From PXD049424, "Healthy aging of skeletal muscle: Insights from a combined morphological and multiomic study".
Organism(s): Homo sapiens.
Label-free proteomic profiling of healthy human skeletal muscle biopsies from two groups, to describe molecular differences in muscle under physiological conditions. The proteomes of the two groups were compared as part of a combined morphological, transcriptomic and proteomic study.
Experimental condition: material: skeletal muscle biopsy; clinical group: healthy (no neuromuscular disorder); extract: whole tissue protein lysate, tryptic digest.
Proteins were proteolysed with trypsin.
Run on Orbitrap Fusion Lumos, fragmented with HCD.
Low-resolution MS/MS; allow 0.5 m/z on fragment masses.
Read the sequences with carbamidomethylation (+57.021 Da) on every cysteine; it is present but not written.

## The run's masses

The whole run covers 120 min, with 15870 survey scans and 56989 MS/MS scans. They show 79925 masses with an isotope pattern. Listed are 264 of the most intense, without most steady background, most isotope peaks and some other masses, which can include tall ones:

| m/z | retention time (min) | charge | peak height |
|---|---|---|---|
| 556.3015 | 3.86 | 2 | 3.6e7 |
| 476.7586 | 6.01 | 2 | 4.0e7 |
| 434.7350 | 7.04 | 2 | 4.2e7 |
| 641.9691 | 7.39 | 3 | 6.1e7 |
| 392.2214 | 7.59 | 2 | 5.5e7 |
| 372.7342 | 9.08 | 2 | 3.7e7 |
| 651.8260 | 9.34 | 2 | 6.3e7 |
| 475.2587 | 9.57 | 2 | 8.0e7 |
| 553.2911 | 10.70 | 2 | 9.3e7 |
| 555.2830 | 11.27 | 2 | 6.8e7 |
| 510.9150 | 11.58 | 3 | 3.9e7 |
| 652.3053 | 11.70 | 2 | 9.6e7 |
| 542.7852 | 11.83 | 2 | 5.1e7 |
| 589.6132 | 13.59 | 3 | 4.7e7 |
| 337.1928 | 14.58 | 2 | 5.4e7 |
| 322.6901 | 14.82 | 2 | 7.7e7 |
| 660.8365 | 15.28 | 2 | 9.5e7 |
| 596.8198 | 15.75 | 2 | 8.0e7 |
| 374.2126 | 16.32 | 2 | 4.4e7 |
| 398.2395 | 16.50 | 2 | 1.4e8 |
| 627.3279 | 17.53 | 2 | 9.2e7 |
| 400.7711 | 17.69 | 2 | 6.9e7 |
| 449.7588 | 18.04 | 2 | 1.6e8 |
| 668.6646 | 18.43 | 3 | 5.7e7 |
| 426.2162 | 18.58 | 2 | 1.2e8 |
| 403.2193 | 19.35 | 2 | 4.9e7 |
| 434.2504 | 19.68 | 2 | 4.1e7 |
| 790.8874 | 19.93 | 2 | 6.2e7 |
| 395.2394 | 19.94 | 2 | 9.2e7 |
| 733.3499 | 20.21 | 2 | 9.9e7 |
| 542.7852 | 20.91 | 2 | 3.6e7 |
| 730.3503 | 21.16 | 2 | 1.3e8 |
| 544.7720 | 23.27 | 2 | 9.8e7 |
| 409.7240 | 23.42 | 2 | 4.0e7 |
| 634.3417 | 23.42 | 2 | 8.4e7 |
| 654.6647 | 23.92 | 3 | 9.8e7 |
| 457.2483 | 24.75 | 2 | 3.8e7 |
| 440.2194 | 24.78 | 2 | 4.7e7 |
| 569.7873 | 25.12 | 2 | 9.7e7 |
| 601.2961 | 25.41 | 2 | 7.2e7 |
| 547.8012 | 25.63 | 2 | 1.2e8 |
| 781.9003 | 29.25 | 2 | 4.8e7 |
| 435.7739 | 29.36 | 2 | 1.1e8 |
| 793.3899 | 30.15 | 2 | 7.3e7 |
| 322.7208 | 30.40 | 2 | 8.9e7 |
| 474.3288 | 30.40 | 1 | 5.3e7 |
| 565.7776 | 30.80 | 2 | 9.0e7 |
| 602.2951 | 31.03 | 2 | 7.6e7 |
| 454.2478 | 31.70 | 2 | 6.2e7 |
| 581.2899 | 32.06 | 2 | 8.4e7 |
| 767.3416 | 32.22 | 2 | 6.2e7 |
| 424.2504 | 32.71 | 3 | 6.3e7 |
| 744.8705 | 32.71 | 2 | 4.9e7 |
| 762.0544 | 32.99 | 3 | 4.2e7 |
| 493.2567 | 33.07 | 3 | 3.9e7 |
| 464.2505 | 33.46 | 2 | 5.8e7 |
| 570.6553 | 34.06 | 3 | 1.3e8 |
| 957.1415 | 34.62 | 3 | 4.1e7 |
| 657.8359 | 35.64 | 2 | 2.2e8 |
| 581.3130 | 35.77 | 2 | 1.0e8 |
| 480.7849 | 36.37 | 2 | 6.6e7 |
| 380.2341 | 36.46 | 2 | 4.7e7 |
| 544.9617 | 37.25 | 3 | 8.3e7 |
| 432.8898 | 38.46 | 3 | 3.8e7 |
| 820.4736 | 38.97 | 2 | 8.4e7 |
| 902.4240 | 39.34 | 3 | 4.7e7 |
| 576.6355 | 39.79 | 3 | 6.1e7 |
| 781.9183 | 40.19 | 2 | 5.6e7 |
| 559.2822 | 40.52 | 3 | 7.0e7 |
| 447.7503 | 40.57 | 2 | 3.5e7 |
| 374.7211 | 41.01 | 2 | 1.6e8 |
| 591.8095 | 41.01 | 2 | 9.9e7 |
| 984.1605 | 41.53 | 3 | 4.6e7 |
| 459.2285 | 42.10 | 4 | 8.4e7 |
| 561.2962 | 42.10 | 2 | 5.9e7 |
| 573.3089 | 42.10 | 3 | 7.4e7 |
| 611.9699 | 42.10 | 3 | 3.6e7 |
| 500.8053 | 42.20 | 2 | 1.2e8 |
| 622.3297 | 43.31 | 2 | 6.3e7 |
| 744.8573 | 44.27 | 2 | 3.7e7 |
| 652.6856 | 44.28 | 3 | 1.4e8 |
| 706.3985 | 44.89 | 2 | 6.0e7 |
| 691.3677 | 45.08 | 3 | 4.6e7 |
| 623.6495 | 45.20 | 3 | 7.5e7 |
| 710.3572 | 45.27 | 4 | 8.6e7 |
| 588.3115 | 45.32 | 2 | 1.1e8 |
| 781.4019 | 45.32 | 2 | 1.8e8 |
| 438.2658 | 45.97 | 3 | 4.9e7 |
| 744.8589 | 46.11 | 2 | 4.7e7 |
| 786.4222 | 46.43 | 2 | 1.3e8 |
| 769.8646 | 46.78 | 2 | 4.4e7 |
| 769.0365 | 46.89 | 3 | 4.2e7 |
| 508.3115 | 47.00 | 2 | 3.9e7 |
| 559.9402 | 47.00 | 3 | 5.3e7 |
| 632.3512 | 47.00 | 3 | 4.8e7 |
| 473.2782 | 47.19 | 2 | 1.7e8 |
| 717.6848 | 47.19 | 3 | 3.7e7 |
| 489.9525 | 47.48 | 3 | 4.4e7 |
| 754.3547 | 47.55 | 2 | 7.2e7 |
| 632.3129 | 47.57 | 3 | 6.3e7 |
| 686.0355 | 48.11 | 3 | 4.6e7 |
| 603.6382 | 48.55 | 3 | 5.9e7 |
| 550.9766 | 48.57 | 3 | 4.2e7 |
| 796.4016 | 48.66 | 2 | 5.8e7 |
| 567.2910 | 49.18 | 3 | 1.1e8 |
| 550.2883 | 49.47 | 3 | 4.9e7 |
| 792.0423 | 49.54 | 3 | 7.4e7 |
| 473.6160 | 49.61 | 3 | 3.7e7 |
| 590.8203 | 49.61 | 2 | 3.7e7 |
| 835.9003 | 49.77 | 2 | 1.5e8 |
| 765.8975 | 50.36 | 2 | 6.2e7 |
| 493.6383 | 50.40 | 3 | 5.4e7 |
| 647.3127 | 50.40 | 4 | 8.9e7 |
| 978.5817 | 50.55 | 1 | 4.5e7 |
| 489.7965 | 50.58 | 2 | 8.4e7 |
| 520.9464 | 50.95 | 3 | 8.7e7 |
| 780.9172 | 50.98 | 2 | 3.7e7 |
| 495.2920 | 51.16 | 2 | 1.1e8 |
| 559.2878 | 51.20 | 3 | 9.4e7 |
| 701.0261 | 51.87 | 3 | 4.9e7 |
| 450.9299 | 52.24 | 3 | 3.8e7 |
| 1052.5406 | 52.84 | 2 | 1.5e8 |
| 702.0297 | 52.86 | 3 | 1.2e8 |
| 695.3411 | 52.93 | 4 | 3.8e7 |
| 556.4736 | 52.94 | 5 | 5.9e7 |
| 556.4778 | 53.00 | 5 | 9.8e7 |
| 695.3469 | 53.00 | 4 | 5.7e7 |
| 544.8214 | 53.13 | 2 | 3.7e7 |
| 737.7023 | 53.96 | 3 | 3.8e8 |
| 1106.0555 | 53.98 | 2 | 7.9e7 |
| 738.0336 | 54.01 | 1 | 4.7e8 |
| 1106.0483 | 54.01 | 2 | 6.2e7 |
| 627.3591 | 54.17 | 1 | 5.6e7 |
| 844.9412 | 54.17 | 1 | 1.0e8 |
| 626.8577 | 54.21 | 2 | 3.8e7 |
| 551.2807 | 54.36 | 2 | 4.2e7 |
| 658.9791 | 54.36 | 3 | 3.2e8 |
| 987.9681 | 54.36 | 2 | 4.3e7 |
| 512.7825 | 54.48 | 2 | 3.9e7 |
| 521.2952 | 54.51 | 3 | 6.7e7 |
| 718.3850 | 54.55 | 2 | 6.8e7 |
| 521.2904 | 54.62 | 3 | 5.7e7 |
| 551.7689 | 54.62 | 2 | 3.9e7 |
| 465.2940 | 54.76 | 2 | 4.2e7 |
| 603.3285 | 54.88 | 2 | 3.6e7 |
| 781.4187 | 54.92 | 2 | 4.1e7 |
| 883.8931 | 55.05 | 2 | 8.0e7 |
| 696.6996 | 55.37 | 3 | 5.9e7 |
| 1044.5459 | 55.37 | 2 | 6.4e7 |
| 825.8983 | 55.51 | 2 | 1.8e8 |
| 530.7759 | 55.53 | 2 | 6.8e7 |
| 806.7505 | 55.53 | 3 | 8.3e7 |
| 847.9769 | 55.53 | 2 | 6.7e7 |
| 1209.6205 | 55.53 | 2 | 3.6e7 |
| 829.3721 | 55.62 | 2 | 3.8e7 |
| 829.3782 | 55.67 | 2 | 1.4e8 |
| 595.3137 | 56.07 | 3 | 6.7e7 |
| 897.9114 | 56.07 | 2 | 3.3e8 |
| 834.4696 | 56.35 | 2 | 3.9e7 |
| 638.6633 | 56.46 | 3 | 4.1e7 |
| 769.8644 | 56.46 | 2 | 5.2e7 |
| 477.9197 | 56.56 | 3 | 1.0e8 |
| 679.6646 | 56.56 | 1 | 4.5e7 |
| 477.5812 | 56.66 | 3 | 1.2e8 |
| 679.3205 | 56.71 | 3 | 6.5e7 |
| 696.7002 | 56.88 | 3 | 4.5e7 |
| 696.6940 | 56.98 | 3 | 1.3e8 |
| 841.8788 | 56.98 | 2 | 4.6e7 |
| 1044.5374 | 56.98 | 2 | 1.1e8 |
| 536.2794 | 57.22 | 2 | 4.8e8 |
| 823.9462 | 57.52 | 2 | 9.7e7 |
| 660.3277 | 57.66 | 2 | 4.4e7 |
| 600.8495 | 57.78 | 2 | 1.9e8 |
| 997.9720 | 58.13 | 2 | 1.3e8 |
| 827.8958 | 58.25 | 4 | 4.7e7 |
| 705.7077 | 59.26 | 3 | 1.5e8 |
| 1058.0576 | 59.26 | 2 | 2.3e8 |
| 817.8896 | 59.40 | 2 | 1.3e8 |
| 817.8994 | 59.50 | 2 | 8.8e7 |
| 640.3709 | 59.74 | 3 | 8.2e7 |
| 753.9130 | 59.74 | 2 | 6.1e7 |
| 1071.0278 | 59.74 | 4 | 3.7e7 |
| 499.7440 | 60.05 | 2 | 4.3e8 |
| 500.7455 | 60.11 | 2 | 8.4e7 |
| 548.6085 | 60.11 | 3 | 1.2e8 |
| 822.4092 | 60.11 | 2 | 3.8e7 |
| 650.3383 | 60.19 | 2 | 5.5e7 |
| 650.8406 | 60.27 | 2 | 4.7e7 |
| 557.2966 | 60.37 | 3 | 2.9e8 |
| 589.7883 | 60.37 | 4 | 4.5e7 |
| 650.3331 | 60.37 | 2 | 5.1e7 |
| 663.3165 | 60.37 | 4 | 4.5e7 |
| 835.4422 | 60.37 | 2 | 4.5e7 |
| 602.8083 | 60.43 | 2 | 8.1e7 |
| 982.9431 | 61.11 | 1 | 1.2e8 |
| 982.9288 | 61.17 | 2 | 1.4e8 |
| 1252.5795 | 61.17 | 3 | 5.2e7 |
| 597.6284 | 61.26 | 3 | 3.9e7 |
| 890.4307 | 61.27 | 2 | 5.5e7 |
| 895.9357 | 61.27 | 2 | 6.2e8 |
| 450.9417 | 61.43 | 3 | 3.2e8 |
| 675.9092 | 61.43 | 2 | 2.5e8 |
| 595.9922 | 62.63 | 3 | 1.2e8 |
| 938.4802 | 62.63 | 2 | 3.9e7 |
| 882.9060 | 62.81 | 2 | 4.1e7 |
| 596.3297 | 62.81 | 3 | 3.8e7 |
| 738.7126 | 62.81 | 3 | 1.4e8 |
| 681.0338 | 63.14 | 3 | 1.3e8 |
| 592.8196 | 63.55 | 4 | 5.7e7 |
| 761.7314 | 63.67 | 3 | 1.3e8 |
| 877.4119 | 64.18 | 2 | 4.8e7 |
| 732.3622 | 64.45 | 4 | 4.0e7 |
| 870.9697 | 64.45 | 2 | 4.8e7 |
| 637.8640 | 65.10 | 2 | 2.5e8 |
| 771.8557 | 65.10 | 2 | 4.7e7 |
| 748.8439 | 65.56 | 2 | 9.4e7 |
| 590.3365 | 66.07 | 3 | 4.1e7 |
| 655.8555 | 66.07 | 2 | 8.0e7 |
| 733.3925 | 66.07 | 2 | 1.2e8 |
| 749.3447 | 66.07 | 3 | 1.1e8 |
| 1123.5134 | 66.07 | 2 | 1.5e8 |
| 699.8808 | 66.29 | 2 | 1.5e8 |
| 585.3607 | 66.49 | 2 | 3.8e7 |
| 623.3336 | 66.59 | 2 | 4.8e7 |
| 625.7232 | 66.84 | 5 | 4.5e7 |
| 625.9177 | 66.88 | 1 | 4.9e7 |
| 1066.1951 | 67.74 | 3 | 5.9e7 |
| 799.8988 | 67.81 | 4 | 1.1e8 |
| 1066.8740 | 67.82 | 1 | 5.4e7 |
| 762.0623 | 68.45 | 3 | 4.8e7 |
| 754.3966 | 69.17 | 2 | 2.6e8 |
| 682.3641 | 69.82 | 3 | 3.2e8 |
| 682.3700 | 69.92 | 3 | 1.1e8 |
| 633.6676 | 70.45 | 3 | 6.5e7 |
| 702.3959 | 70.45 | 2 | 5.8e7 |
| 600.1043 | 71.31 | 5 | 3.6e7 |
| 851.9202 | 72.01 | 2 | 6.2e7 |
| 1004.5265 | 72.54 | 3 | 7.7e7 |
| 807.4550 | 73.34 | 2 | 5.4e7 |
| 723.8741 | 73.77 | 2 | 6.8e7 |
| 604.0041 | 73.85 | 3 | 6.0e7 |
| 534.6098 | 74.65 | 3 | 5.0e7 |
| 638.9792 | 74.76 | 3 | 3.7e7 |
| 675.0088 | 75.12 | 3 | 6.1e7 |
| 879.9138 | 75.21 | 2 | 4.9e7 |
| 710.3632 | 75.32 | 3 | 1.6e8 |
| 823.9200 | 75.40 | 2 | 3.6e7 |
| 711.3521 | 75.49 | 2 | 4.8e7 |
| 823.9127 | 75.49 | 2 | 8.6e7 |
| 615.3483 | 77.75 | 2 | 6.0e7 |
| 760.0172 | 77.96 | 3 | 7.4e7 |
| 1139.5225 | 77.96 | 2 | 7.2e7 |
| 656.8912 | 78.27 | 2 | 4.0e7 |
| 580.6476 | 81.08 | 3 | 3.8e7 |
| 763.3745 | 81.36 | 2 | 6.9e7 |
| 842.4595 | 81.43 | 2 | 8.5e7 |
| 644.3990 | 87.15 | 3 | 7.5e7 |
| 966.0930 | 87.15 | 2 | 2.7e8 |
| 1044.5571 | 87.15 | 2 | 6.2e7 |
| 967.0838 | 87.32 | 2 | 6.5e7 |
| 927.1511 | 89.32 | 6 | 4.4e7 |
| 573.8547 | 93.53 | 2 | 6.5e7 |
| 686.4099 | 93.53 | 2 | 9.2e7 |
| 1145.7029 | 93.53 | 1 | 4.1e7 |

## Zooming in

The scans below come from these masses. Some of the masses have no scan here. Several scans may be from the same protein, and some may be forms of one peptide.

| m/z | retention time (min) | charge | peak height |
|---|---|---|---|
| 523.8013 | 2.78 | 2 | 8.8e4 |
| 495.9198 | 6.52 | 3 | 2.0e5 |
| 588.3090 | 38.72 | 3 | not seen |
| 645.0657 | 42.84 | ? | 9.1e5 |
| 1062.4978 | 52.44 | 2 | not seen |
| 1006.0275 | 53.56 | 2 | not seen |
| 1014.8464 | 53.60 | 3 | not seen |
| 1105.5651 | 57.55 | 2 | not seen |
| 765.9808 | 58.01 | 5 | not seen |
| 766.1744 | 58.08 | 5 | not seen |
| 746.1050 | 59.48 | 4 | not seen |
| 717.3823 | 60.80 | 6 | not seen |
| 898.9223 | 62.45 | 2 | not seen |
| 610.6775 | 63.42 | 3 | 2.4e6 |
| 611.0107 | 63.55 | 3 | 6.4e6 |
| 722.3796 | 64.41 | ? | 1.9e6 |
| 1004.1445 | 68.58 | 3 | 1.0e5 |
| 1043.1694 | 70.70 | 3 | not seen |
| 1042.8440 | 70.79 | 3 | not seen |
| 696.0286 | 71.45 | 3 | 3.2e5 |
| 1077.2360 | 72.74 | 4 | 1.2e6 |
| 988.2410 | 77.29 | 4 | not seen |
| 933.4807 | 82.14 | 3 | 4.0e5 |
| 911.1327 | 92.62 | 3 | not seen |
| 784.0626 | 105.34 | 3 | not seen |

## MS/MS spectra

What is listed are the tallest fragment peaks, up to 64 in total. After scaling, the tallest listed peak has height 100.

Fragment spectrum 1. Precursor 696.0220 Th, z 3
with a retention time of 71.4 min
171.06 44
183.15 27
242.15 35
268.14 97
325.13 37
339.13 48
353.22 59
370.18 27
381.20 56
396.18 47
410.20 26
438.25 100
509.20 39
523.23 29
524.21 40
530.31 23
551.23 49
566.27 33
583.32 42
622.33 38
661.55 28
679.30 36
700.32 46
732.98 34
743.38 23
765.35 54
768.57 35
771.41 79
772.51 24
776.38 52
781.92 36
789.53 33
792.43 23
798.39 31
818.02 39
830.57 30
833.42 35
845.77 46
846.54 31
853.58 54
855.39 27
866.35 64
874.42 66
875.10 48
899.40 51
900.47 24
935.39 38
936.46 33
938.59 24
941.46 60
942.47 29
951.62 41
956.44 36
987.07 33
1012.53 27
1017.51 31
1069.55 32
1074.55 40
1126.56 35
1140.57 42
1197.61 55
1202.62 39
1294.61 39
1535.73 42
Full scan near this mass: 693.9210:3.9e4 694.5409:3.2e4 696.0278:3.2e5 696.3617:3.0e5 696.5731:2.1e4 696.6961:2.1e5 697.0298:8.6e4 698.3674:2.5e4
Possible sequences: no confident match

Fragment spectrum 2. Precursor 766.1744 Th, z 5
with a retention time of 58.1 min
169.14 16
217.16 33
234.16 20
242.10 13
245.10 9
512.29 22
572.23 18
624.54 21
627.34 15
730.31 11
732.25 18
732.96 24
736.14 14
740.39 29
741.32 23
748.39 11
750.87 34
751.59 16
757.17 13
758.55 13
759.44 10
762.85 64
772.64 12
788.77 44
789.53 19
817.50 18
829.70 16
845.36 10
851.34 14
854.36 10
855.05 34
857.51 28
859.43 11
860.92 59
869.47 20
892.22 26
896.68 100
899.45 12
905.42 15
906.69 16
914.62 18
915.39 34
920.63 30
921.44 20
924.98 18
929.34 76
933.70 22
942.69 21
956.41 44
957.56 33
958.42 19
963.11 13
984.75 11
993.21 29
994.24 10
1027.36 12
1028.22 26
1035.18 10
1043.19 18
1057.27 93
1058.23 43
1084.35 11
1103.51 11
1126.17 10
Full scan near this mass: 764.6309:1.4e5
Possible sequences: {"IMAEREDEELLRPVTTTQ(deam)HLSEYKSELDFMSK": "60%", "IMAEREDEELLRPVTTTQHLSEYKSELDFMSK picked at isotope +1": "15%", "IMAEREDEELLR(cit)PVTTTQHLSEYKSELDFMSK": "5%", "other": "20%"}
Assignments, assuming the first:
217.16: a2
234.16: y2
245.10: b2
512.29: y4
624.54: y10 2+
627.34: y5
730.31: b6
740.39: y6
762.85: prec-H2O 5+
788.77: b20 3+ or y13 2+
845.36: b7
851.34: y7-H2O
857.51: y14 2+
860.92: b22 3+
869.47: y7
892.22: b15 2+
915.39: b23 3+
933.70: b16-H2O 2+
942.69: b16 2+
956.41: y8
957.56: y8 13C
993.21: b17 2+
1057.27: b18 2+
1103.51: b9
1126.17: b19 2+

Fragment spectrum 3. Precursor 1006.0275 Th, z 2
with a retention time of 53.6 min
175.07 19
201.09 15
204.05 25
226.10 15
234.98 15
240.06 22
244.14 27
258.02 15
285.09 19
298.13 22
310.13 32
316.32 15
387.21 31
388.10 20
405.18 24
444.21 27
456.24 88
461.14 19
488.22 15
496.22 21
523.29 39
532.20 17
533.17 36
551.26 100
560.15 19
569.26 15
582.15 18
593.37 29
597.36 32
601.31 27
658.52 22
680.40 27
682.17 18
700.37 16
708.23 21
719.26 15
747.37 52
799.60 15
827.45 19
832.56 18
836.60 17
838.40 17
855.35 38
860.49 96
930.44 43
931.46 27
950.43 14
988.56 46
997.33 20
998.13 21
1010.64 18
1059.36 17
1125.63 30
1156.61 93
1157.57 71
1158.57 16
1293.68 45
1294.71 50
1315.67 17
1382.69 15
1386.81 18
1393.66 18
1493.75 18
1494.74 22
Possible sequences: {"FGVTITVHPEPHVTWYK": "99%"}
Assignments:
310.13: y2
387.21: b4-H2O
405.18: b4
496.22: y3
597.36: y4
601.31: b6-H2O
658.52: b12 2+
700.37: b7-H2O
747.37: y12 2+
827.45: a8
855.35: b8
930.44: y7
931.46: y7 13C
997.33: prec-H2O 2+
1059.36: y8
1156.61: y9
1157.57: y9 13C
1293.68: y10
1315.67: b12
1493.75: y12

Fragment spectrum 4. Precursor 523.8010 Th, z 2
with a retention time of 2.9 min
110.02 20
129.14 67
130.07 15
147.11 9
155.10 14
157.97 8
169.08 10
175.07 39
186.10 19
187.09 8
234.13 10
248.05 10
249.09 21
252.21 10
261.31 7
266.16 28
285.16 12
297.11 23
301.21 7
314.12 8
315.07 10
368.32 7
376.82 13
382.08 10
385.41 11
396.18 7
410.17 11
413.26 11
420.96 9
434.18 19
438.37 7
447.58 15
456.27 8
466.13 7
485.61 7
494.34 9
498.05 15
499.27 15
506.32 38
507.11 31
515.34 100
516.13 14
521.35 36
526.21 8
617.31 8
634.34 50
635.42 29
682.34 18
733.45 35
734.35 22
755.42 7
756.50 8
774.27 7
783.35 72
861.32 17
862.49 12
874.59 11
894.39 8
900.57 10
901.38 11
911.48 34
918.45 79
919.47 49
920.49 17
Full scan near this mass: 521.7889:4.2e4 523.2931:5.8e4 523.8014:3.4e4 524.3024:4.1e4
Possible sequences: {"KGQVLSTSAR": "99%"}
Assignments:
157.97: y1-NH3 or a2
169.08: b2-NH3
175.07: y1
186.10: b2
261.31: y5 2+
297.11: b3-NH3
314.12: b3
396.18: b4-NH3
413.26: b4
434.18: y4
521.35: y5
526.21: b5
617.31: y6-NH3
634.34: y6
733.45: y7
783.35: b8-H2O
861.32: y8
862.49: y8 13C
918.45: y9
919.47: y9 13C

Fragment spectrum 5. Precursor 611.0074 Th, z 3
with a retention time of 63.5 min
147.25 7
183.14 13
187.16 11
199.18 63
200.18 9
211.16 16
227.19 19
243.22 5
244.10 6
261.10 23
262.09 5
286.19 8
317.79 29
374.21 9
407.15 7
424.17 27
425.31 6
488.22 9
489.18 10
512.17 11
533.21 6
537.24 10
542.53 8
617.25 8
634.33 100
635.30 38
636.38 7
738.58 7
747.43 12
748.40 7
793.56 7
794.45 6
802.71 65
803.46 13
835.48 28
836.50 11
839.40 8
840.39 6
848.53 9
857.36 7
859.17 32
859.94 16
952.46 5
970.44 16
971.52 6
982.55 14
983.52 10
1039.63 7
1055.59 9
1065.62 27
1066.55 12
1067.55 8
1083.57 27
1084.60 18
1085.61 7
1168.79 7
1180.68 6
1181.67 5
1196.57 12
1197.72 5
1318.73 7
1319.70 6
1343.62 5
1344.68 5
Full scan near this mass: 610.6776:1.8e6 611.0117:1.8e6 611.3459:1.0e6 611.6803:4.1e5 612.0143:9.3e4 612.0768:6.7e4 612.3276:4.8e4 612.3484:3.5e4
Possible sequences: {"LLERPPEFTLPLYNK picked at isotope +1": "85%", "other": "15%"}
Assignments:
199.18: a2
227.19: b2
243.22: y2-H2O
244.10: y2-NH3
261.10: y2
317.79: y5 2+
374.21: y6 2+
407.15: y3-NH3
424.17: y3
425.31: y3 13C
512.17: b4
537.24: y4
542.53: b9 2+
617.25: y5-NH3
634.33: y5
635.30: y5 13C
747.43: y6
748.40: y6 13C
793.56: y13-H2O 2+
802.71: y13 2+
835.48: b7
836.50: b7 13C
848.53: y7
859.17: y14 2+
982.55: b8
983.52: b8 13C
1065.62: b9-H2O
1066.55: b9-H2O 13C
1083.57: b9
1084.60: b9 13C
1196.57: b10
1197.72: b10 13C
1318.73: y11
1319.70: y11 13C

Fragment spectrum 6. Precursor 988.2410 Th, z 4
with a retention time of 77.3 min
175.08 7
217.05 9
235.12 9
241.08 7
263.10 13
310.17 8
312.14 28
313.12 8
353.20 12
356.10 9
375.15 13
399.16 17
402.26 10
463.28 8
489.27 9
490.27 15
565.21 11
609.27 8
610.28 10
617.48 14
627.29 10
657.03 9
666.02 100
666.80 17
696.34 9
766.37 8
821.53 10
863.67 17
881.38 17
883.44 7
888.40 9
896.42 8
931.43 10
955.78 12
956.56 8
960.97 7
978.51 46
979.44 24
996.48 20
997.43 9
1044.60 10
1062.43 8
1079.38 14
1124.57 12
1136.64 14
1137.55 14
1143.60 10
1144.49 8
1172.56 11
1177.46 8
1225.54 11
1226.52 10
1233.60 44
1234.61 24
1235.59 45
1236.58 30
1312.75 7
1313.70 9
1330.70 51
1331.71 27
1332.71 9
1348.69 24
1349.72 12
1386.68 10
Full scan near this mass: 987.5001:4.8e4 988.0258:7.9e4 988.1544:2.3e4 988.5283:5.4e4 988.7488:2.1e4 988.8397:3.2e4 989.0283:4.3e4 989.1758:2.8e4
Possible sequences: {"VYAENSAGLSSPSDPSKFTLAVSPVDPPGTPDYIDVTR": "90%"}
Assignments:
175.08: y1
235.12: a2
263.10: b2
375.15: y3
463.28: b4
490.27: y4
617.48: y11 2+
666.02: y12 2+
766.37: y6
821.53: y15 2+
881.38: y7
888.40: b9-NH3
960.97: b19-H2O 2+
978.51: y8
979.44: y8 13C
1079.38: b11 or y9
1136.64: y10
1233.60: y11
1234.61: y11 13C
1235.59: a13
1312.75: y12-H2O
1330.70: y12
1331.71: y12 13C

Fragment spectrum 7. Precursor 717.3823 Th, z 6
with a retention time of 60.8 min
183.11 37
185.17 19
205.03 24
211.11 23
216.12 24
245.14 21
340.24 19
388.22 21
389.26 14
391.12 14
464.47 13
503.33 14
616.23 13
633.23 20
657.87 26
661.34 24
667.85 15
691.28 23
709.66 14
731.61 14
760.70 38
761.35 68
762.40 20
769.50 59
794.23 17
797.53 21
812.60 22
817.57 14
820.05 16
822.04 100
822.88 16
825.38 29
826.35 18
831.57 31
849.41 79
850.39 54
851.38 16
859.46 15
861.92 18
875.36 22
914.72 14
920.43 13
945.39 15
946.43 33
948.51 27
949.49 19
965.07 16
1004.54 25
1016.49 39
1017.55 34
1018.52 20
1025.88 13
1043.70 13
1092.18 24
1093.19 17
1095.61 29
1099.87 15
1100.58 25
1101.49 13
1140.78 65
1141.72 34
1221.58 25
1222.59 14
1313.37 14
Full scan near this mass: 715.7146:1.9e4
Possible sequences: {"FGVSKPLESAPIIAEHPFVPPSAPTRPEVYHVSANAMSIR": "90%"}
Assignments:
205.03: b2
391.12: b4
616.23: b6
691.28: y6
760.70: y21 3+
849.41: y8
850.39: y8 13C
875.36: y24 3+
945.39: b9
948.51: y9
949.49: y9 13C
1016.49: b10
1043.70: y19 2+
1092.18: y20 2+
1095.61: b11-H2O or y30 3+
1140.78: y21 2+

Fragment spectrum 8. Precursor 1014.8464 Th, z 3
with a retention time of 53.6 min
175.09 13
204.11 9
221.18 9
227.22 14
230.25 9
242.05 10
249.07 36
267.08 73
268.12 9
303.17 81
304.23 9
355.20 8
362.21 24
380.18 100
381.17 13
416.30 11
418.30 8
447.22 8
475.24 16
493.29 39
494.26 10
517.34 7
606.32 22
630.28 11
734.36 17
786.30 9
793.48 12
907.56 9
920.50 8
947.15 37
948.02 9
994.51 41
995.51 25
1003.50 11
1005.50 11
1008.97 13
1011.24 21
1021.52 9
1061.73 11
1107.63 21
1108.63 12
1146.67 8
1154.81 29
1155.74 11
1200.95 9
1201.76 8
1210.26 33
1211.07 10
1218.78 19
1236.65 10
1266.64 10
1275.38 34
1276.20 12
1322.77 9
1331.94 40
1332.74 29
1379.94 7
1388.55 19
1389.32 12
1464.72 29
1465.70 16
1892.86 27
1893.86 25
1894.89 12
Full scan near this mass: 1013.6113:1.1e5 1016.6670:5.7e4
Possible sequences: {"EHIIIQWTKPESDGGN(deam)EISNYLVDKR": "45%", "EHIIIQWTKPESDGGNEISNYLVDKR picked at isotope +1": "40%", "other": "15%"}
Assignments, assuming the first:
175.09: y1
249.07: b2-H2O
267.08: b2
303.17: y2
362.21: b3-H2O
380.18: b3
381.17: b3 13C
418.30: y3
475.24: b4-H2O
493.29: b4
494.26: b4 13C
517.34: y4
606.32: b5
630.28: y5
734.36: b6
793.48: y6
907.56: y7
920.50: b7
947.15: y17 2+
994.51: y8
995.51: y8 13C
1003.50: b8-H2O
1008.97: prec-H2O 3+
1021.52: b8
1107.63: y9
1108.63: y9 13C
1210.26: y21-H2O 2+
1236.65: y10
1266.64: y22-H2O 2+
1275.38: y22 2+
1331.94: y23 2+
1379.94: y24-H2O 2+
1388.55: y24 2+

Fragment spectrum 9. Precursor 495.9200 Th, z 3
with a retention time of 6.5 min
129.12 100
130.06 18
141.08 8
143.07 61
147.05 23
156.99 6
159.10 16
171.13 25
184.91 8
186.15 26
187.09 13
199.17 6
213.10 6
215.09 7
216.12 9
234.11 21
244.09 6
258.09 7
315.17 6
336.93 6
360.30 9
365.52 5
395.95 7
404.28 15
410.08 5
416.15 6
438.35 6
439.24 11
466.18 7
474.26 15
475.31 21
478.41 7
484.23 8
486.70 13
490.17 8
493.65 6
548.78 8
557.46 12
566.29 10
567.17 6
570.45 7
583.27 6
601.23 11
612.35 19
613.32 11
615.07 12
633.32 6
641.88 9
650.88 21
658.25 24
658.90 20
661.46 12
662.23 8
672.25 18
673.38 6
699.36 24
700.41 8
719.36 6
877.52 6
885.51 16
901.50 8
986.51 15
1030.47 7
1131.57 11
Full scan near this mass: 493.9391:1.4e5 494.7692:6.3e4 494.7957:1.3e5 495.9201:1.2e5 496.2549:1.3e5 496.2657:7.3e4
Possible sequences: {"GKGEQTWSHAGISK": "99%"}
Assignments:
129.12: y1-H2O
147.05: y1
159.10: immonium W
186.15: b2
215.09: a3
216.12: y2-H2O
234.11: y2
404.28: y4
475.31: y5
490.17: prec-H2O 3+
493.65: y9 2+
548.78: y10-H2O 2+
570.45: b11 2+
583.27: b6-H2O
601.23: b6
612.35: y6
641.88: y12-H2O 2+
650.88: y12 2+
661.46: b13-H2O 2+
699.36: y7
700.41: y7 13C
885.51: y8
986.51: y9

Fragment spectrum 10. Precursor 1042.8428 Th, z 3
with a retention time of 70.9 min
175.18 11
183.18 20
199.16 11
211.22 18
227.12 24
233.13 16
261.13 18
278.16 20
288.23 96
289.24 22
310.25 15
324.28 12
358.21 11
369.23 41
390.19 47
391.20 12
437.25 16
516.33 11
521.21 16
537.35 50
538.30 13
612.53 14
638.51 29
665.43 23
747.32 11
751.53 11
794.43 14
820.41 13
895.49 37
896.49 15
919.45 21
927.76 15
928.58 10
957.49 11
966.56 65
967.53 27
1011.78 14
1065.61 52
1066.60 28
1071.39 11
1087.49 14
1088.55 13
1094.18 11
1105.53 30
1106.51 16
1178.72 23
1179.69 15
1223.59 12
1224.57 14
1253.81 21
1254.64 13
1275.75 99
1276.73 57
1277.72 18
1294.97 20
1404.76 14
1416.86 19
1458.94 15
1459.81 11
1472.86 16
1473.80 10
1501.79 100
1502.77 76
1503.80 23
Possible sequences: {"VSAVNEYGVGEPYEMPEPIVATEQPAPPR": "99%"}
Assignments:
175.18: y1
369.23: y3
537.35: y5
538.30: y5 13C
638.51: y12 2+
665.43: y6
751.53: y14 2+
794.43: y7
820.41: b8
895.49: y8
896.49: y8 13C
919.45: b9
966.56: y9
967.53: y9 13C
1011.78: y18 2+
1065.61: y10
1066.60: y10 13C
1087.49: b11-H2O
1105.53: b11
1106.51: b11 13C
1178.72: y11
1179.69: y11 13C
1275.75: y12
1276.73: y12 13C
1404.76: y13
1501.79: y14
1502.77: y14 13C

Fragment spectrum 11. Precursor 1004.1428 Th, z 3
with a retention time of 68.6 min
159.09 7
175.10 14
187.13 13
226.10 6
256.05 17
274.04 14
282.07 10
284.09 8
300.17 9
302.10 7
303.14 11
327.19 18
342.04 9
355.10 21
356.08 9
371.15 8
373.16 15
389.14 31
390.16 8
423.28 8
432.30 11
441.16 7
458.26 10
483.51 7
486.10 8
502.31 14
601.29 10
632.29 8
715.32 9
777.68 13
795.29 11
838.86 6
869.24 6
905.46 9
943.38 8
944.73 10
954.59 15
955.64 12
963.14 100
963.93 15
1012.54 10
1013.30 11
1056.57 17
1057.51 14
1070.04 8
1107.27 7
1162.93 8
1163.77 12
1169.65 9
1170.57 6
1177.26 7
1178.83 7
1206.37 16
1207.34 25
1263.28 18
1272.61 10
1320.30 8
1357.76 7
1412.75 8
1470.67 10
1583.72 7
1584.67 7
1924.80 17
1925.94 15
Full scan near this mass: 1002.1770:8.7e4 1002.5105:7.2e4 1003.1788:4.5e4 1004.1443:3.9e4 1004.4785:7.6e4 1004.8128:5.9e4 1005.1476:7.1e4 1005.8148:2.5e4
Possible sequences: {"ADSVILSWDVPEDNGGGEITCYSIEKR": "99%"}
Assignments:
175.10: y1
187.13: b2
256.05: b3-H2O
274.04: b3
300.17: b6 2+
303.14: y2
355.10: b4-H2O
373.16: b4
432.30: y3
458.26: a5
486.10: b5
632.29: y5
795.29: y6
905.46: y16-H2O 2+
963.14: y17 2+
1012.54: y18 2+
1056.57: y8
1057.51: y8 13C
1070.04: y19 2+
1162.93: y20 2+
1169.65: y9
1170.57: y9 13C
1206.37: y21 2+
1263.28: y22 2+
1412.75: y12 or y25 2+
1470.67: y26 2+
1583.72: y14
1584.67: y14 13C
1924.80: y17
1925.94: y17 13C

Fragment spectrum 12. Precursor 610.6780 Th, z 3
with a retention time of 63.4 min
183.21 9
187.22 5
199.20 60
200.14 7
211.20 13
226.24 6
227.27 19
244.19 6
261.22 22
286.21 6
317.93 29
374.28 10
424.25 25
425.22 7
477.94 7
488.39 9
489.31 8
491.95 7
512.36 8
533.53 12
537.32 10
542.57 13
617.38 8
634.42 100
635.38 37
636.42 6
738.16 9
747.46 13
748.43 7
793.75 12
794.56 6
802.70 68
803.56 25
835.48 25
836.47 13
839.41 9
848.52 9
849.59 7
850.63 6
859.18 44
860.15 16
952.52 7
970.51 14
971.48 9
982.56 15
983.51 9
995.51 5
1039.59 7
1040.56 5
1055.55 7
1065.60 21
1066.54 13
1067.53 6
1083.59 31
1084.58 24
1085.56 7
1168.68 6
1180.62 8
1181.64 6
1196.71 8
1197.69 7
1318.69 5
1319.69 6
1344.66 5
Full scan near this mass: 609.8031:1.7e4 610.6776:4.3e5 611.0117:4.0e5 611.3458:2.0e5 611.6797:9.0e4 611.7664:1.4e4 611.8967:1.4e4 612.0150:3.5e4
Possible sequences: {"LLERPPEFTLPLYNK": "99%"}
Assignments:
199.20: a2
227.27: b2
244.19: y2-NH3
261.22: y2
317.93: y5 2+
374.28: y6 2+
424.25: y3
425.22: y3 13C
491.95: b8 2+
512.36: b4
533.53: b9-H2O 2+
537.32: y4
542.57: b9 2+
617.38: y5-NH3
634.42: y5
635.38: y5 13C
738.16: y12 2+
747.46: y6
748.43: y6 13C
802.70: y13 2+
835.48: b7
836.47: b7 13C
848.52: y7
859.18: y14 2+
982.56: b8
983.51: b8 13C
995.51: y8
1065.60: b9-H2O
1066.54: b9-H2O 13C
1083.59: b9
1084.58: b9 13C
1196.71: b10
1197.69: b10 13C
1318.69: y11
1319.69: y11 13C

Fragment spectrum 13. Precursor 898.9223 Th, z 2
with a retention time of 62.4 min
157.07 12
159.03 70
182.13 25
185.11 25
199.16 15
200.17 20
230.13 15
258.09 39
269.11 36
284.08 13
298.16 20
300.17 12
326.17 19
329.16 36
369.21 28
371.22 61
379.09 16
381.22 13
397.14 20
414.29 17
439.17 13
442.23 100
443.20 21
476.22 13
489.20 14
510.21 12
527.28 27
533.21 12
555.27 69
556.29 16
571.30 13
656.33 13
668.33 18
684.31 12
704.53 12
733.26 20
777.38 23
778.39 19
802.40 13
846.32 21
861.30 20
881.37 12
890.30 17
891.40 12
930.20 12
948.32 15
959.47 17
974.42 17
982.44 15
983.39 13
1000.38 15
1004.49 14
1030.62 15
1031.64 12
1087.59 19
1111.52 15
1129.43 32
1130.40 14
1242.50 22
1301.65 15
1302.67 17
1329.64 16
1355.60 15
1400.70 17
Possible sequences: {"LAWALIEDKCEAQSY": "90%"}
Assignments:
157.07: a2
159.03: immonium W
182.13: y1
185.11: b2
269.11: y2
371.22: b3
397.14: y3
414.29: a4
442.23: b4
527.28: a5
555.27: b5
556.29: b5 13C
668.33: b6
1000.38: y8
1129.43: y9
1130.40: y9 13C
1242.50: y10
1301.65: a11
1329.64: b11
1355.60: y11
1400.70: b12

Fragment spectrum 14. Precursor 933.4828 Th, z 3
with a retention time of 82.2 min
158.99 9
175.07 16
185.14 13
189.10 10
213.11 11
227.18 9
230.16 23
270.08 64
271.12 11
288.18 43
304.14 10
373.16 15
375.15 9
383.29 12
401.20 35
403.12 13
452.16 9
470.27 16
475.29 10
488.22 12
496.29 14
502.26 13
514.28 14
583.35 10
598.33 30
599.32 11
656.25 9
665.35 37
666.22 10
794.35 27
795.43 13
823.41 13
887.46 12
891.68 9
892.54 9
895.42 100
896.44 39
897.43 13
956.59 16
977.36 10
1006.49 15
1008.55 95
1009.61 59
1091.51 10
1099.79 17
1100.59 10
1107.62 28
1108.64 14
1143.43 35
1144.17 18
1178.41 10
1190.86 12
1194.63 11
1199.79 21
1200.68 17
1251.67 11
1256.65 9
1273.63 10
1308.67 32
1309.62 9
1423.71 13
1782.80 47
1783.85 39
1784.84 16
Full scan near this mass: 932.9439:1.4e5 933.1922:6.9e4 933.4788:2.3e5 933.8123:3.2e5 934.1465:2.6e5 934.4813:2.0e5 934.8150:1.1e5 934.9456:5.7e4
Possible sequences: {"TSVILSWTKPDFDGGSVITEYVVER": "99%"}
Assignments:
158.99: immonium W
175.07: y1
189.10: b2
270.08: b3-H2O
288.18: b3
304.14: y2
383.29: b4-H2O
401.20: b4
403.12: y3
496.29: b5-H2O
502.26: y4
514.28: b5
583.35: b6-H2O
665.35: y5
666.22: y5 13C
794.35: y6
795.43: y6 13C
895.42: y7
896.44: y7 13C
1006.49: y18 2+
1008.55: y8
1009.61: y8 13C
1099.79: y19 2+
1107.62: y9
1108.64: y9 13C
1143.43: y20 2+
1194.63: y10
1199.79: y21 2+
1251.67: y11
1308.67: y12
1309.62: y12 13C
1423.71: y13
1782.80: y16
1783.85: y16 13C

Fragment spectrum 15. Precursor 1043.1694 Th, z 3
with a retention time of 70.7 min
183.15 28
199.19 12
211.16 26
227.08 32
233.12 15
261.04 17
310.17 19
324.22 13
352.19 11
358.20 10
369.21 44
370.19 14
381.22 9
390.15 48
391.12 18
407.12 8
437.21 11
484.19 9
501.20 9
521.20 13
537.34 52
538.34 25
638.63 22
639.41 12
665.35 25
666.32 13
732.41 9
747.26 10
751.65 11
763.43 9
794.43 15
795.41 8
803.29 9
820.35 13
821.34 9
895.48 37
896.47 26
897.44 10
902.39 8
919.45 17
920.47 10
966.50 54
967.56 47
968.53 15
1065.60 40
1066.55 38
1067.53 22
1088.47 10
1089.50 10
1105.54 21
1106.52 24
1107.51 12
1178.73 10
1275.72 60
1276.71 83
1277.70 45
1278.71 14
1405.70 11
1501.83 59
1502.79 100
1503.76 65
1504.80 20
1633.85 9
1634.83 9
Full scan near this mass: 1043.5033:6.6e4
Possible sequences: {"VSAVN(deam)EYGVGEPYEMPEPIVATEQPAPPR": "25%", "VSAVNEYGVGEPYEMPEPIVATEQPAPPR picked at isotope +1": "15%", "VSAVNEYGVGEPYEMPEPIVATEQ(deam)PAPPR": "15%", "other": "45%"}
Assignments, assuming the first:
352.19: y3-NH3
369.21: y3
370.19: y3 13C
537.34: y5
538.34: y5 13C
638.63: y12 2+
665.35: y6
666.32: y6 13C
747.26: b7-NH3
751.65: y14 2+
794.43: y7
795.41: y7 13C
803.29: b8-H2O
895.48: y8
896.47: y8 13C
902.39: b9-H2O
966.50: y9
1065.60: y10
1088.47: b11-H2O
1089.50: b11-NH3
1106.52: b11
1107.51: b11 13C
1178.73: y11
1275.72: y12
1501.83: y14

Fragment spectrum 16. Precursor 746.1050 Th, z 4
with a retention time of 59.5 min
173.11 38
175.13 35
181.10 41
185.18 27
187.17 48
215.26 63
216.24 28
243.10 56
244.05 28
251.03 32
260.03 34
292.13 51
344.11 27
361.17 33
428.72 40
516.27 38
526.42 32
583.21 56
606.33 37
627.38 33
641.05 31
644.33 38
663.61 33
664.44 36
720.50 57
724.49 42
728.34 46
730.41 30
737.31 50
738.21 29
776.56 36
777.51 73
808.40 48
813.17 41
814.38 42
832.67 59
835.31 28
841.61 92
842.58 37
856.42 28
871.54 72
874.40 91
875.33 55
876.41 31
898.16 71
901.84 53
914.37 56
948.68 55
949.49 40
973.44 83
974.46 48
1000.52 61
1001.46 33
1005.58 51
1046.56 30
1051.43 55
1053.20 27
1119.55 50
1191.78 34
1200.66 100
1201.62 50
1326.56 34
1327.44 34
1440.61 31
Possible sequences: {"IHYTNTSGVLTLEILDCHTDDSGTYR": "99%"}
Assignments:
175.13: y1
583.21: y5
606.33: y10 2+
730.41: b6
813.17: y7
841.61: y14 2+
856.42: b8-H2O
874.40: b8
875.33: b8 13C
898.16: y15 2+
914.37: y8
948.68: y16 2+
973.44: b9
974.46: b9 13C
1051.43: y9
1326.56: y11
1327.44: y11 13C

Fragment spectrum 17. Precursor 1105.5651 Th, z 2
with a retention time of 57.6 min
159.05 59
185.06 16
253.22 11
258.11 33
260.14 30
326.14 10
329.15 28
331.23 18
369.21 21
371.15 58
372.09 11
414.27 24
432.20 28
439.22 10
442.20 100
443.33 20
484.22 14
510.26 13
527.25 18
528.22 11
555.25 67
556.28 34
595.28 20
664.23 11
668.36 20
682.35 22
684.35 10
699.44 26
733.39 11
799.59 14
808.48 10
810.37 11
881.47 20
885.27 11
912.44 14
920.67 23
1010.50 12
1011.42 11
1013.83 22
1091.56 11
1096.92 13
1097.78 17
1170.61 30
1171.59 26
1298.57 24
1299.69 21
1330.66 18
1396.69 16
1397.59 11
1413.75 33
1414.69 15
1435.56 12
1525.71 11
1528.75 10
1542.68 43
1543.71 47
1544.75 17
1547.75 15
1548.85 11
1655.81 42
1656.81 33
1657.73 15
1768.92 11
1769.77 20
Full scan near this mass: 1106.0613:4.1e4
Compared with scan 13, this peptide measures about 413.29 Da heavier. Shared peaks include that scan's b2, b3, b4, b5 and b6. Moved by the same mass: that scan's y1 to 595.28 (y5 here), y2 to 682.35 (y6 here), y3 to 810.37 (y7 here), y8 to 1413.75 (y12 here), y9 to 1542.68 (y13 here).
Possible sequences: {"LAWALIEDKCEAQSYTAIK": "99%"}
Assignments:
159.05: immonium W
185.06: b2
260.14: y2
331.23: y3
371.15: b3
372.09: b3 13C
414.27: y4-H2O or a4
432.20: y4
442.20: b4
443.33: b4 13C
527.25: a5
555.25: b5
595.28: y5
664.23: y6-H2O
668.36: b6
682.35: y6
808.48: b14 2+
810.37: y7
881.47: y8
912.44: b8
920.67: y16 2+
1010.50: y9
1170.61: y10
1171.59: y10 13C
1298.57: y11
1299.69: y11 13C
1396.69: y12-NH3
1397.59: y12-NH3 13C
1413.75: y12
1414.69: y12 13C
1525.71: y13-NH3
1528.75: b13
1542.68: y13
1543.71: y13 13C
1655.81: y14
1656.81: y14 13C
1768.92: y15

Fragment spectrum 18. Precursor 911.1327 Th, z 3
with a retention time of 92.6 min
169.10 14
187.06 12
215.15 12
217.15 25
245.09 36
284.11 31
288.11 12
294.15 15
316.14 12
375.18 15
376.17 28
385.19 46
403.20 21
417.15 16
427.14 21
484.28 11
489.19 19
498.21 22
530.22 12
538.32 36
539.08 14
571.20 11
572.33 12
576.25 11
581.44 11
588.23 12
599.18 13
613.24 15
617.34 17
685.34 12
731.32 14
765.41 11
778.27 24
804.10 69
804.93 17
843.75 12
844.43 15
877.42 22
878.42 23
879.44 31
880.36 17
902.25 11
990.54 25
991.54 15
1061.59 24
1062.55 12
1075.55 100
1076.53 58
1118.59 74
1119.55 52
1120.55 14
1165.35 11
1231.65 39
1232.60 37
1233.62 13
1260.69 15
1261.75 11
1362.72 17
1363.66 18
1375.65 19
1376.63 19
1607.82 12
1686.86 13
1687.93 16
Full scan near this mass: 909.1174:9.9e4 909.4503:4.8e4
Possible sequences: {"DSVTITWEIPTIDGGAPVNNYIVEK": "90%"}
Assignments:
245.09: y4 2+
284.11: b3-H2O
375.18: y3
385.19: b4-H2O
403.20: b4
498.21: b5-H2O
538.32: y9 2+
599.18: b6-H2O
617.34: b6
765.41: y6
844.43: y16 2+
877.42: b17 2+
879.44: y7
880.36: y7 13C
1075.55: y9
1076.53: y9 13C
1165.35: y21 2+
1260.69: y12
1261.75: y12 13C
1375.65: y13
1376.63: y13 13C
1686.86: y16
1687.93: y16 13C

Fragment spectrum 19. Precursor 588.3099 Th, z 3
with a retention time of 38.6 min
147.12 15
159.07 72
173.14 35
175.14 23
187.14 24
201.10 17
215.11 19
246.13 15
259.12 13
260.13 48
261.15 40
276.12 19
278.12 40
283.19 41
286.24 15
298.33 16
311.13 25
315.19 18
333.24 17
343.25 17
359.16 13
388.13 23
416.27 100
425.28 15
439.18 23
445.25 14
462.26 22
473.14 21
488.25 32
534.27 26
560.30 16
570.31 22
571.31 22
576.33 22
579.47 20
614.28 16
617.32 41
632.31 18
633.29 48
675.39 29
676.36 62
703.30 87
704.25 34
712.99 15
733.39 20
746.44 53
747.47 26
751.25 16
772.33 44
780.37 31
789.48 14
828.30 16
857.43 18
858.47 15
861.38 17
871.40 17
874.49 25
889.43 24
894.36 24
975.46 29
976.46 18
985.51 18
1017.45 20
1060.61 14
Possible sequences: {"RESGTTAWQLVNSSVK": "99%"}
Assignments:
147.12: y1
159.07: immonium W
187.14: b3 2+
246.13: y2
286.24: b2
315.19: y3-H2O
333.24: y3
445.25: b8 2+
534.27: y5
614.28: b6-H2O
617.32: y11 2+
632.31: b6
633.29: y6
703.30: b7
704.25: b7 13C
746.44: y7
747.47: y7 13C
857.43: y8-NH3
871.40: b8-H2O
874.49: y8
889.43: b8
1017.45: b9
1060.61: y9

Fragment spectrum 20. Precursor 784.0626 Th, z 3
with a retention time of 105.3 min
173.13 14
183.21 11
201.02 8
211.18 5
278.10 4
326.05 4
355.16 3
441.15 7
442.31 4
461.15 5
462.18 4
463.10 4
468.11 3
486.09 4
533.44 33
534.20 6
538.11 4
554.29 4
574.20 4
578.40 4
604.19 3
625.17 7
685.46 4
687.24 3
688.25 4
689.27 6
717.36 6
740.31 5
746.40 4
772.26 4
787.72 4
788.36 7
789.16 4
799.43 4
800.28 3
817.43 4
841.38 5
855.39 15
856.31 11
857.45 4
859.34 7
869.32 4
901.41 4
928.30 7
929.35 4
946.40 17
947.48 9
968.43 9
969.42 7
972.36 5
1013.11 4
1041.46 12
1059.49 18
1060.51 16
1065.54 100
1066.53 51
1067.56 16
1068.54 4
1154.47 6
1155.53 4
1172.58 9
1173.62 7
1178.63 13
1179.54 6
Possible sequences: {"SLGDISDEELLLPIDDYLAMK": "99%"}
Assignments:
173.13: a2
183.21: b2-H2O
201.02: b2
278.10: y2
355.16: b4-H2O
533.44: y9 2+
688.25: b7
740.31: y6
799.43: b8-H2O
817.43: b8
855.39: y7
946.40: b9
947.48: b9 13C
968.43: y8
1041.46: b10-H2O
1059.49: b10
1065.54: y9
1066.53: y9 13C
1172.58: b11
1173.62: b11 13C
1178.63: y10
1179.54: y10 13C

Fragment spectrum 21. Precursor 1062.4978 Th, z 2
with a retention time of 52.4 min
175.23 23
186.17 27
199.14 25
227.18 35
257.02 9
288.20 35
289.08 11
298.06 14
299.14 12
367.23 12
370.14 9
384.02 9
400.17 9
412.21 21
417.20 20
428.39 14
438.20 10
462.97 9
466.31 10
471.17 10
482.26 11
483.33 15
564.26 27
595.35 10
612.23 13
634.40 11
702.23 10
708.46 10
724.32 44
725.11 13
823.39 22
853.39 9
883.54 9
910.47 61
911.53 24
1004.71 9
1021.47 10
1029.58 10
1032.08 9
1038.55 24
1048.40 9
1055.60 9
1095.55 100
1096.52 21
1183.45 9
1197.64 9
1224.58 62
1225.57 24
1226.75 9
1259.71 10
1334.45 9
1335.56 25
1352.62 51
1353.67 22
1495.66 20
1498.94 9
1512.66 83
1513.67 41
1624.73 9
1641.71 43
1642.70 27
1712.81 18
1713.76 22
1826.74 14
Possible sequences: {"LLANAECQEGQSVCFEIR": "99%"}
Assignments:
175.23: y1
199.14: a2
227.18: b2
288.20: y2
400.17: y3-NH3
412.21: b4
417.20: y3
466.31: b5-NH3
483.33: b5
564.26: y4
595.35: b6-NH3
612.23: b6
724.32: y5
823.39: y6
883.54: b8-NH3
910.47: y7
911.53: y7 13C
1021.47: y8-NH3
1029.58: b9
1038.55: y8
1095.55: y9
1096.52: y9 13C
1224.58: y10
1225.57: y10 13C
1335.56: y11-NH3
1352.62: y11
1353.67: y11 13C
1495.66: y12-NH3
1512.66: y12
1513.67: y12 13C
1624.73: y13-NH3
1641.71: y13
1642.70: y13 13C
1712.81: y14
1713.76: y14 13C
1826.74: y15

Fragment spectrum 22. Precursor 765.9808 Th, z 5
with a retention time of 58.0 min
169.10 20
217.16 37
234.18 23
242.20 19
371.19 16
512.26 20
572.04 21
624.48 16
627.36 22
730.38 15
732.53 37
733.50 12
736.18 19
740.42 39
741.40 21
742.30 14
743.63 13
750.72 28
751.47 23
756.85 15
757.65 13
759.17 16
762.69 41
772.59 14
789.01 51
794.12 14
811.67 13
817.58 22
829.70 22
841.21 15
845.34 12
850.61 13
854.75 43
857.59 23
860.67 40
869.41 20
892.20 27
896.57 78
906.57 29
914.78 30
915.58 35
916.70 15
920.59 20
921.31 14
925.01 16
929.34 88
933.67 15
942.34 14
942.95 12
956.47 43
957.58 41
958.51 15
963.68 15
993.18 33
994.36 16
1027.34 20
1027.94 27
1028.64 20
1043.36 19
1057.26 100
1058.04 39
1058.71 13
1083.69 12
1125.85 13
Possible sequences: {"IMAEREDEELLRPVTTTQHLSEYKSELDFMSK": "99%"}
Assignments:
217.16: a2
234.18: y2
512.26: y4
624.48: y10 2+
627.36: y5
730.38: b6
732.53: y12 2+
740.42: y6
741.40: y6 13C
743.63: b12 2+
762.69: prec-H2O 5+
845.34: b7
857.59: y14 2+
860.67: b22 3+
869.41: y7
892.20: b15 2+
933.67: b16-H2O 2+
942.95: b16 2+
956.47: y8
993.18: b17 2+
1057.26: b18 2+
1125.85: b19 2+

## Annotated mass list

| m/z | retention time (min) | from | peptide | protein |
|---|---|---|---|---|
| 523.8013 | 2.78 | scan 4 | KGQVLSTSAR | TTN |
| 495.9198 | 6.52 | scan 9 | GKGEQTWSHAGISK | TTN |
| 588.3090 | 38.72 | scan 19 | RESGTTAWQLVNSSVK | TTN |
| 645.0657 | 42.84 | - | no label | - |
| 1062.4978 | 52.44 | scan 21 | LLANAECQEGQSVCFEIR | TTN |
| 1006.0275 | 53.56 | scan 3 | FGVTITVHPEPHVTWYK | TTN |
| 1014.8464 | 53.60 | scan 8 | EHIIIQWTKPESDGGN(deam)EISNYLVDKR (uncertain) | TTN |
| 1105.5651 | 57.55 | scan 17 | LAWALIEDKCEAQSYTAIK | TTN |
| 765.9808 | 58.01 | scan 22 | IMAEREDEELLRPVTTTQHLSEYKSELDFMSK | TTN |
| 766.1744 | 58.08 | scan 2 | IMAEREDEELLRPVTTTQ(deam)HLSEYKSELDFMSK (uncertain) | TTN, if the peptide is right |
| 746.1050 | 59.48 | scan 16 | IHYTNTSGVLTLEILDCHTDDSGTYR | TTN |
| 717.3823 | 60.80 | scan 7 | FGVSKPLESAPIIAEHPFVPPSAPTRPEVYHVSANAMSIR | TTN |
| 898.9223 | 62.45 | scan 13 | LAWALIEDKCEAQSY | TTN |
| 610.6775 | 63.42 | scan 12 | LLERPPEFTLPLYNK | TTN |
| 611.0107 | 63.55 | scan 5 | LLERPPEFTLPLYNK picked at isotope +1 | TTN |
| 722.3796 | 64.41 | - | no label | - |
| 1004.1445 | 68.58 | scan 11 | ADSVILSWDVPEDNGGGEITCYSIEKR | TTN |
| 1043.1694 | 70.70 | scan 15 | VSAVN(deam)EYGVGEPYEMPEPIVATEQPAPPR (only a guess) | TTN, if the peptide is right |
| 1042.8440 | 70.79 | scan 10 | VSAVNEYGVGEPYEMPEPIVATEQPAPPR | TTN |
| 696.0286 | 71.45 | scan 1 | no label | - |
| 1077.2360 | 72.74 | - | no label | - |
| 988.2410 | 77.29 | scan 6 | VYAENSAGLSSPSDPSKFTLAVSPVDPPGTPDYIDVTR | TTN |
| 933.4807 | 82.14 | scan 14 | TSVILSWTKPDFDGGSVITEYVVER | TTN |
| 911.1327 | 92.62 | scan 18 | DSVTITWEIPTIDGGAPVNNYIVEK | TTN |
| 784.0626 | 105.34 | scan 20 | SLGDISDEELLLPIDDYLAMK | TTN |

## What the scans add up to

- Scans 3, 4, 5, 6, 7, 8, 9, 10, 11, 12, 13, 14, 16, 17, 18, 19, 20, 21 and 22: 18 peptides of Titin (TTN, Q8WZ42). These scans cover residues 28404-28428, 28430-28443, 28598-28624, 28758-28795, 29024-29042, 29449-29477, 29708-29723, 29748-29787, 30181-30206, 30479-30503, 32612-32626, 32636-32652, 32727-32744, 33013-33033, 33123-33154, 33347-33372 and 33524-33533 of its 34350 residues. Scans 2 and 15 may belong here too.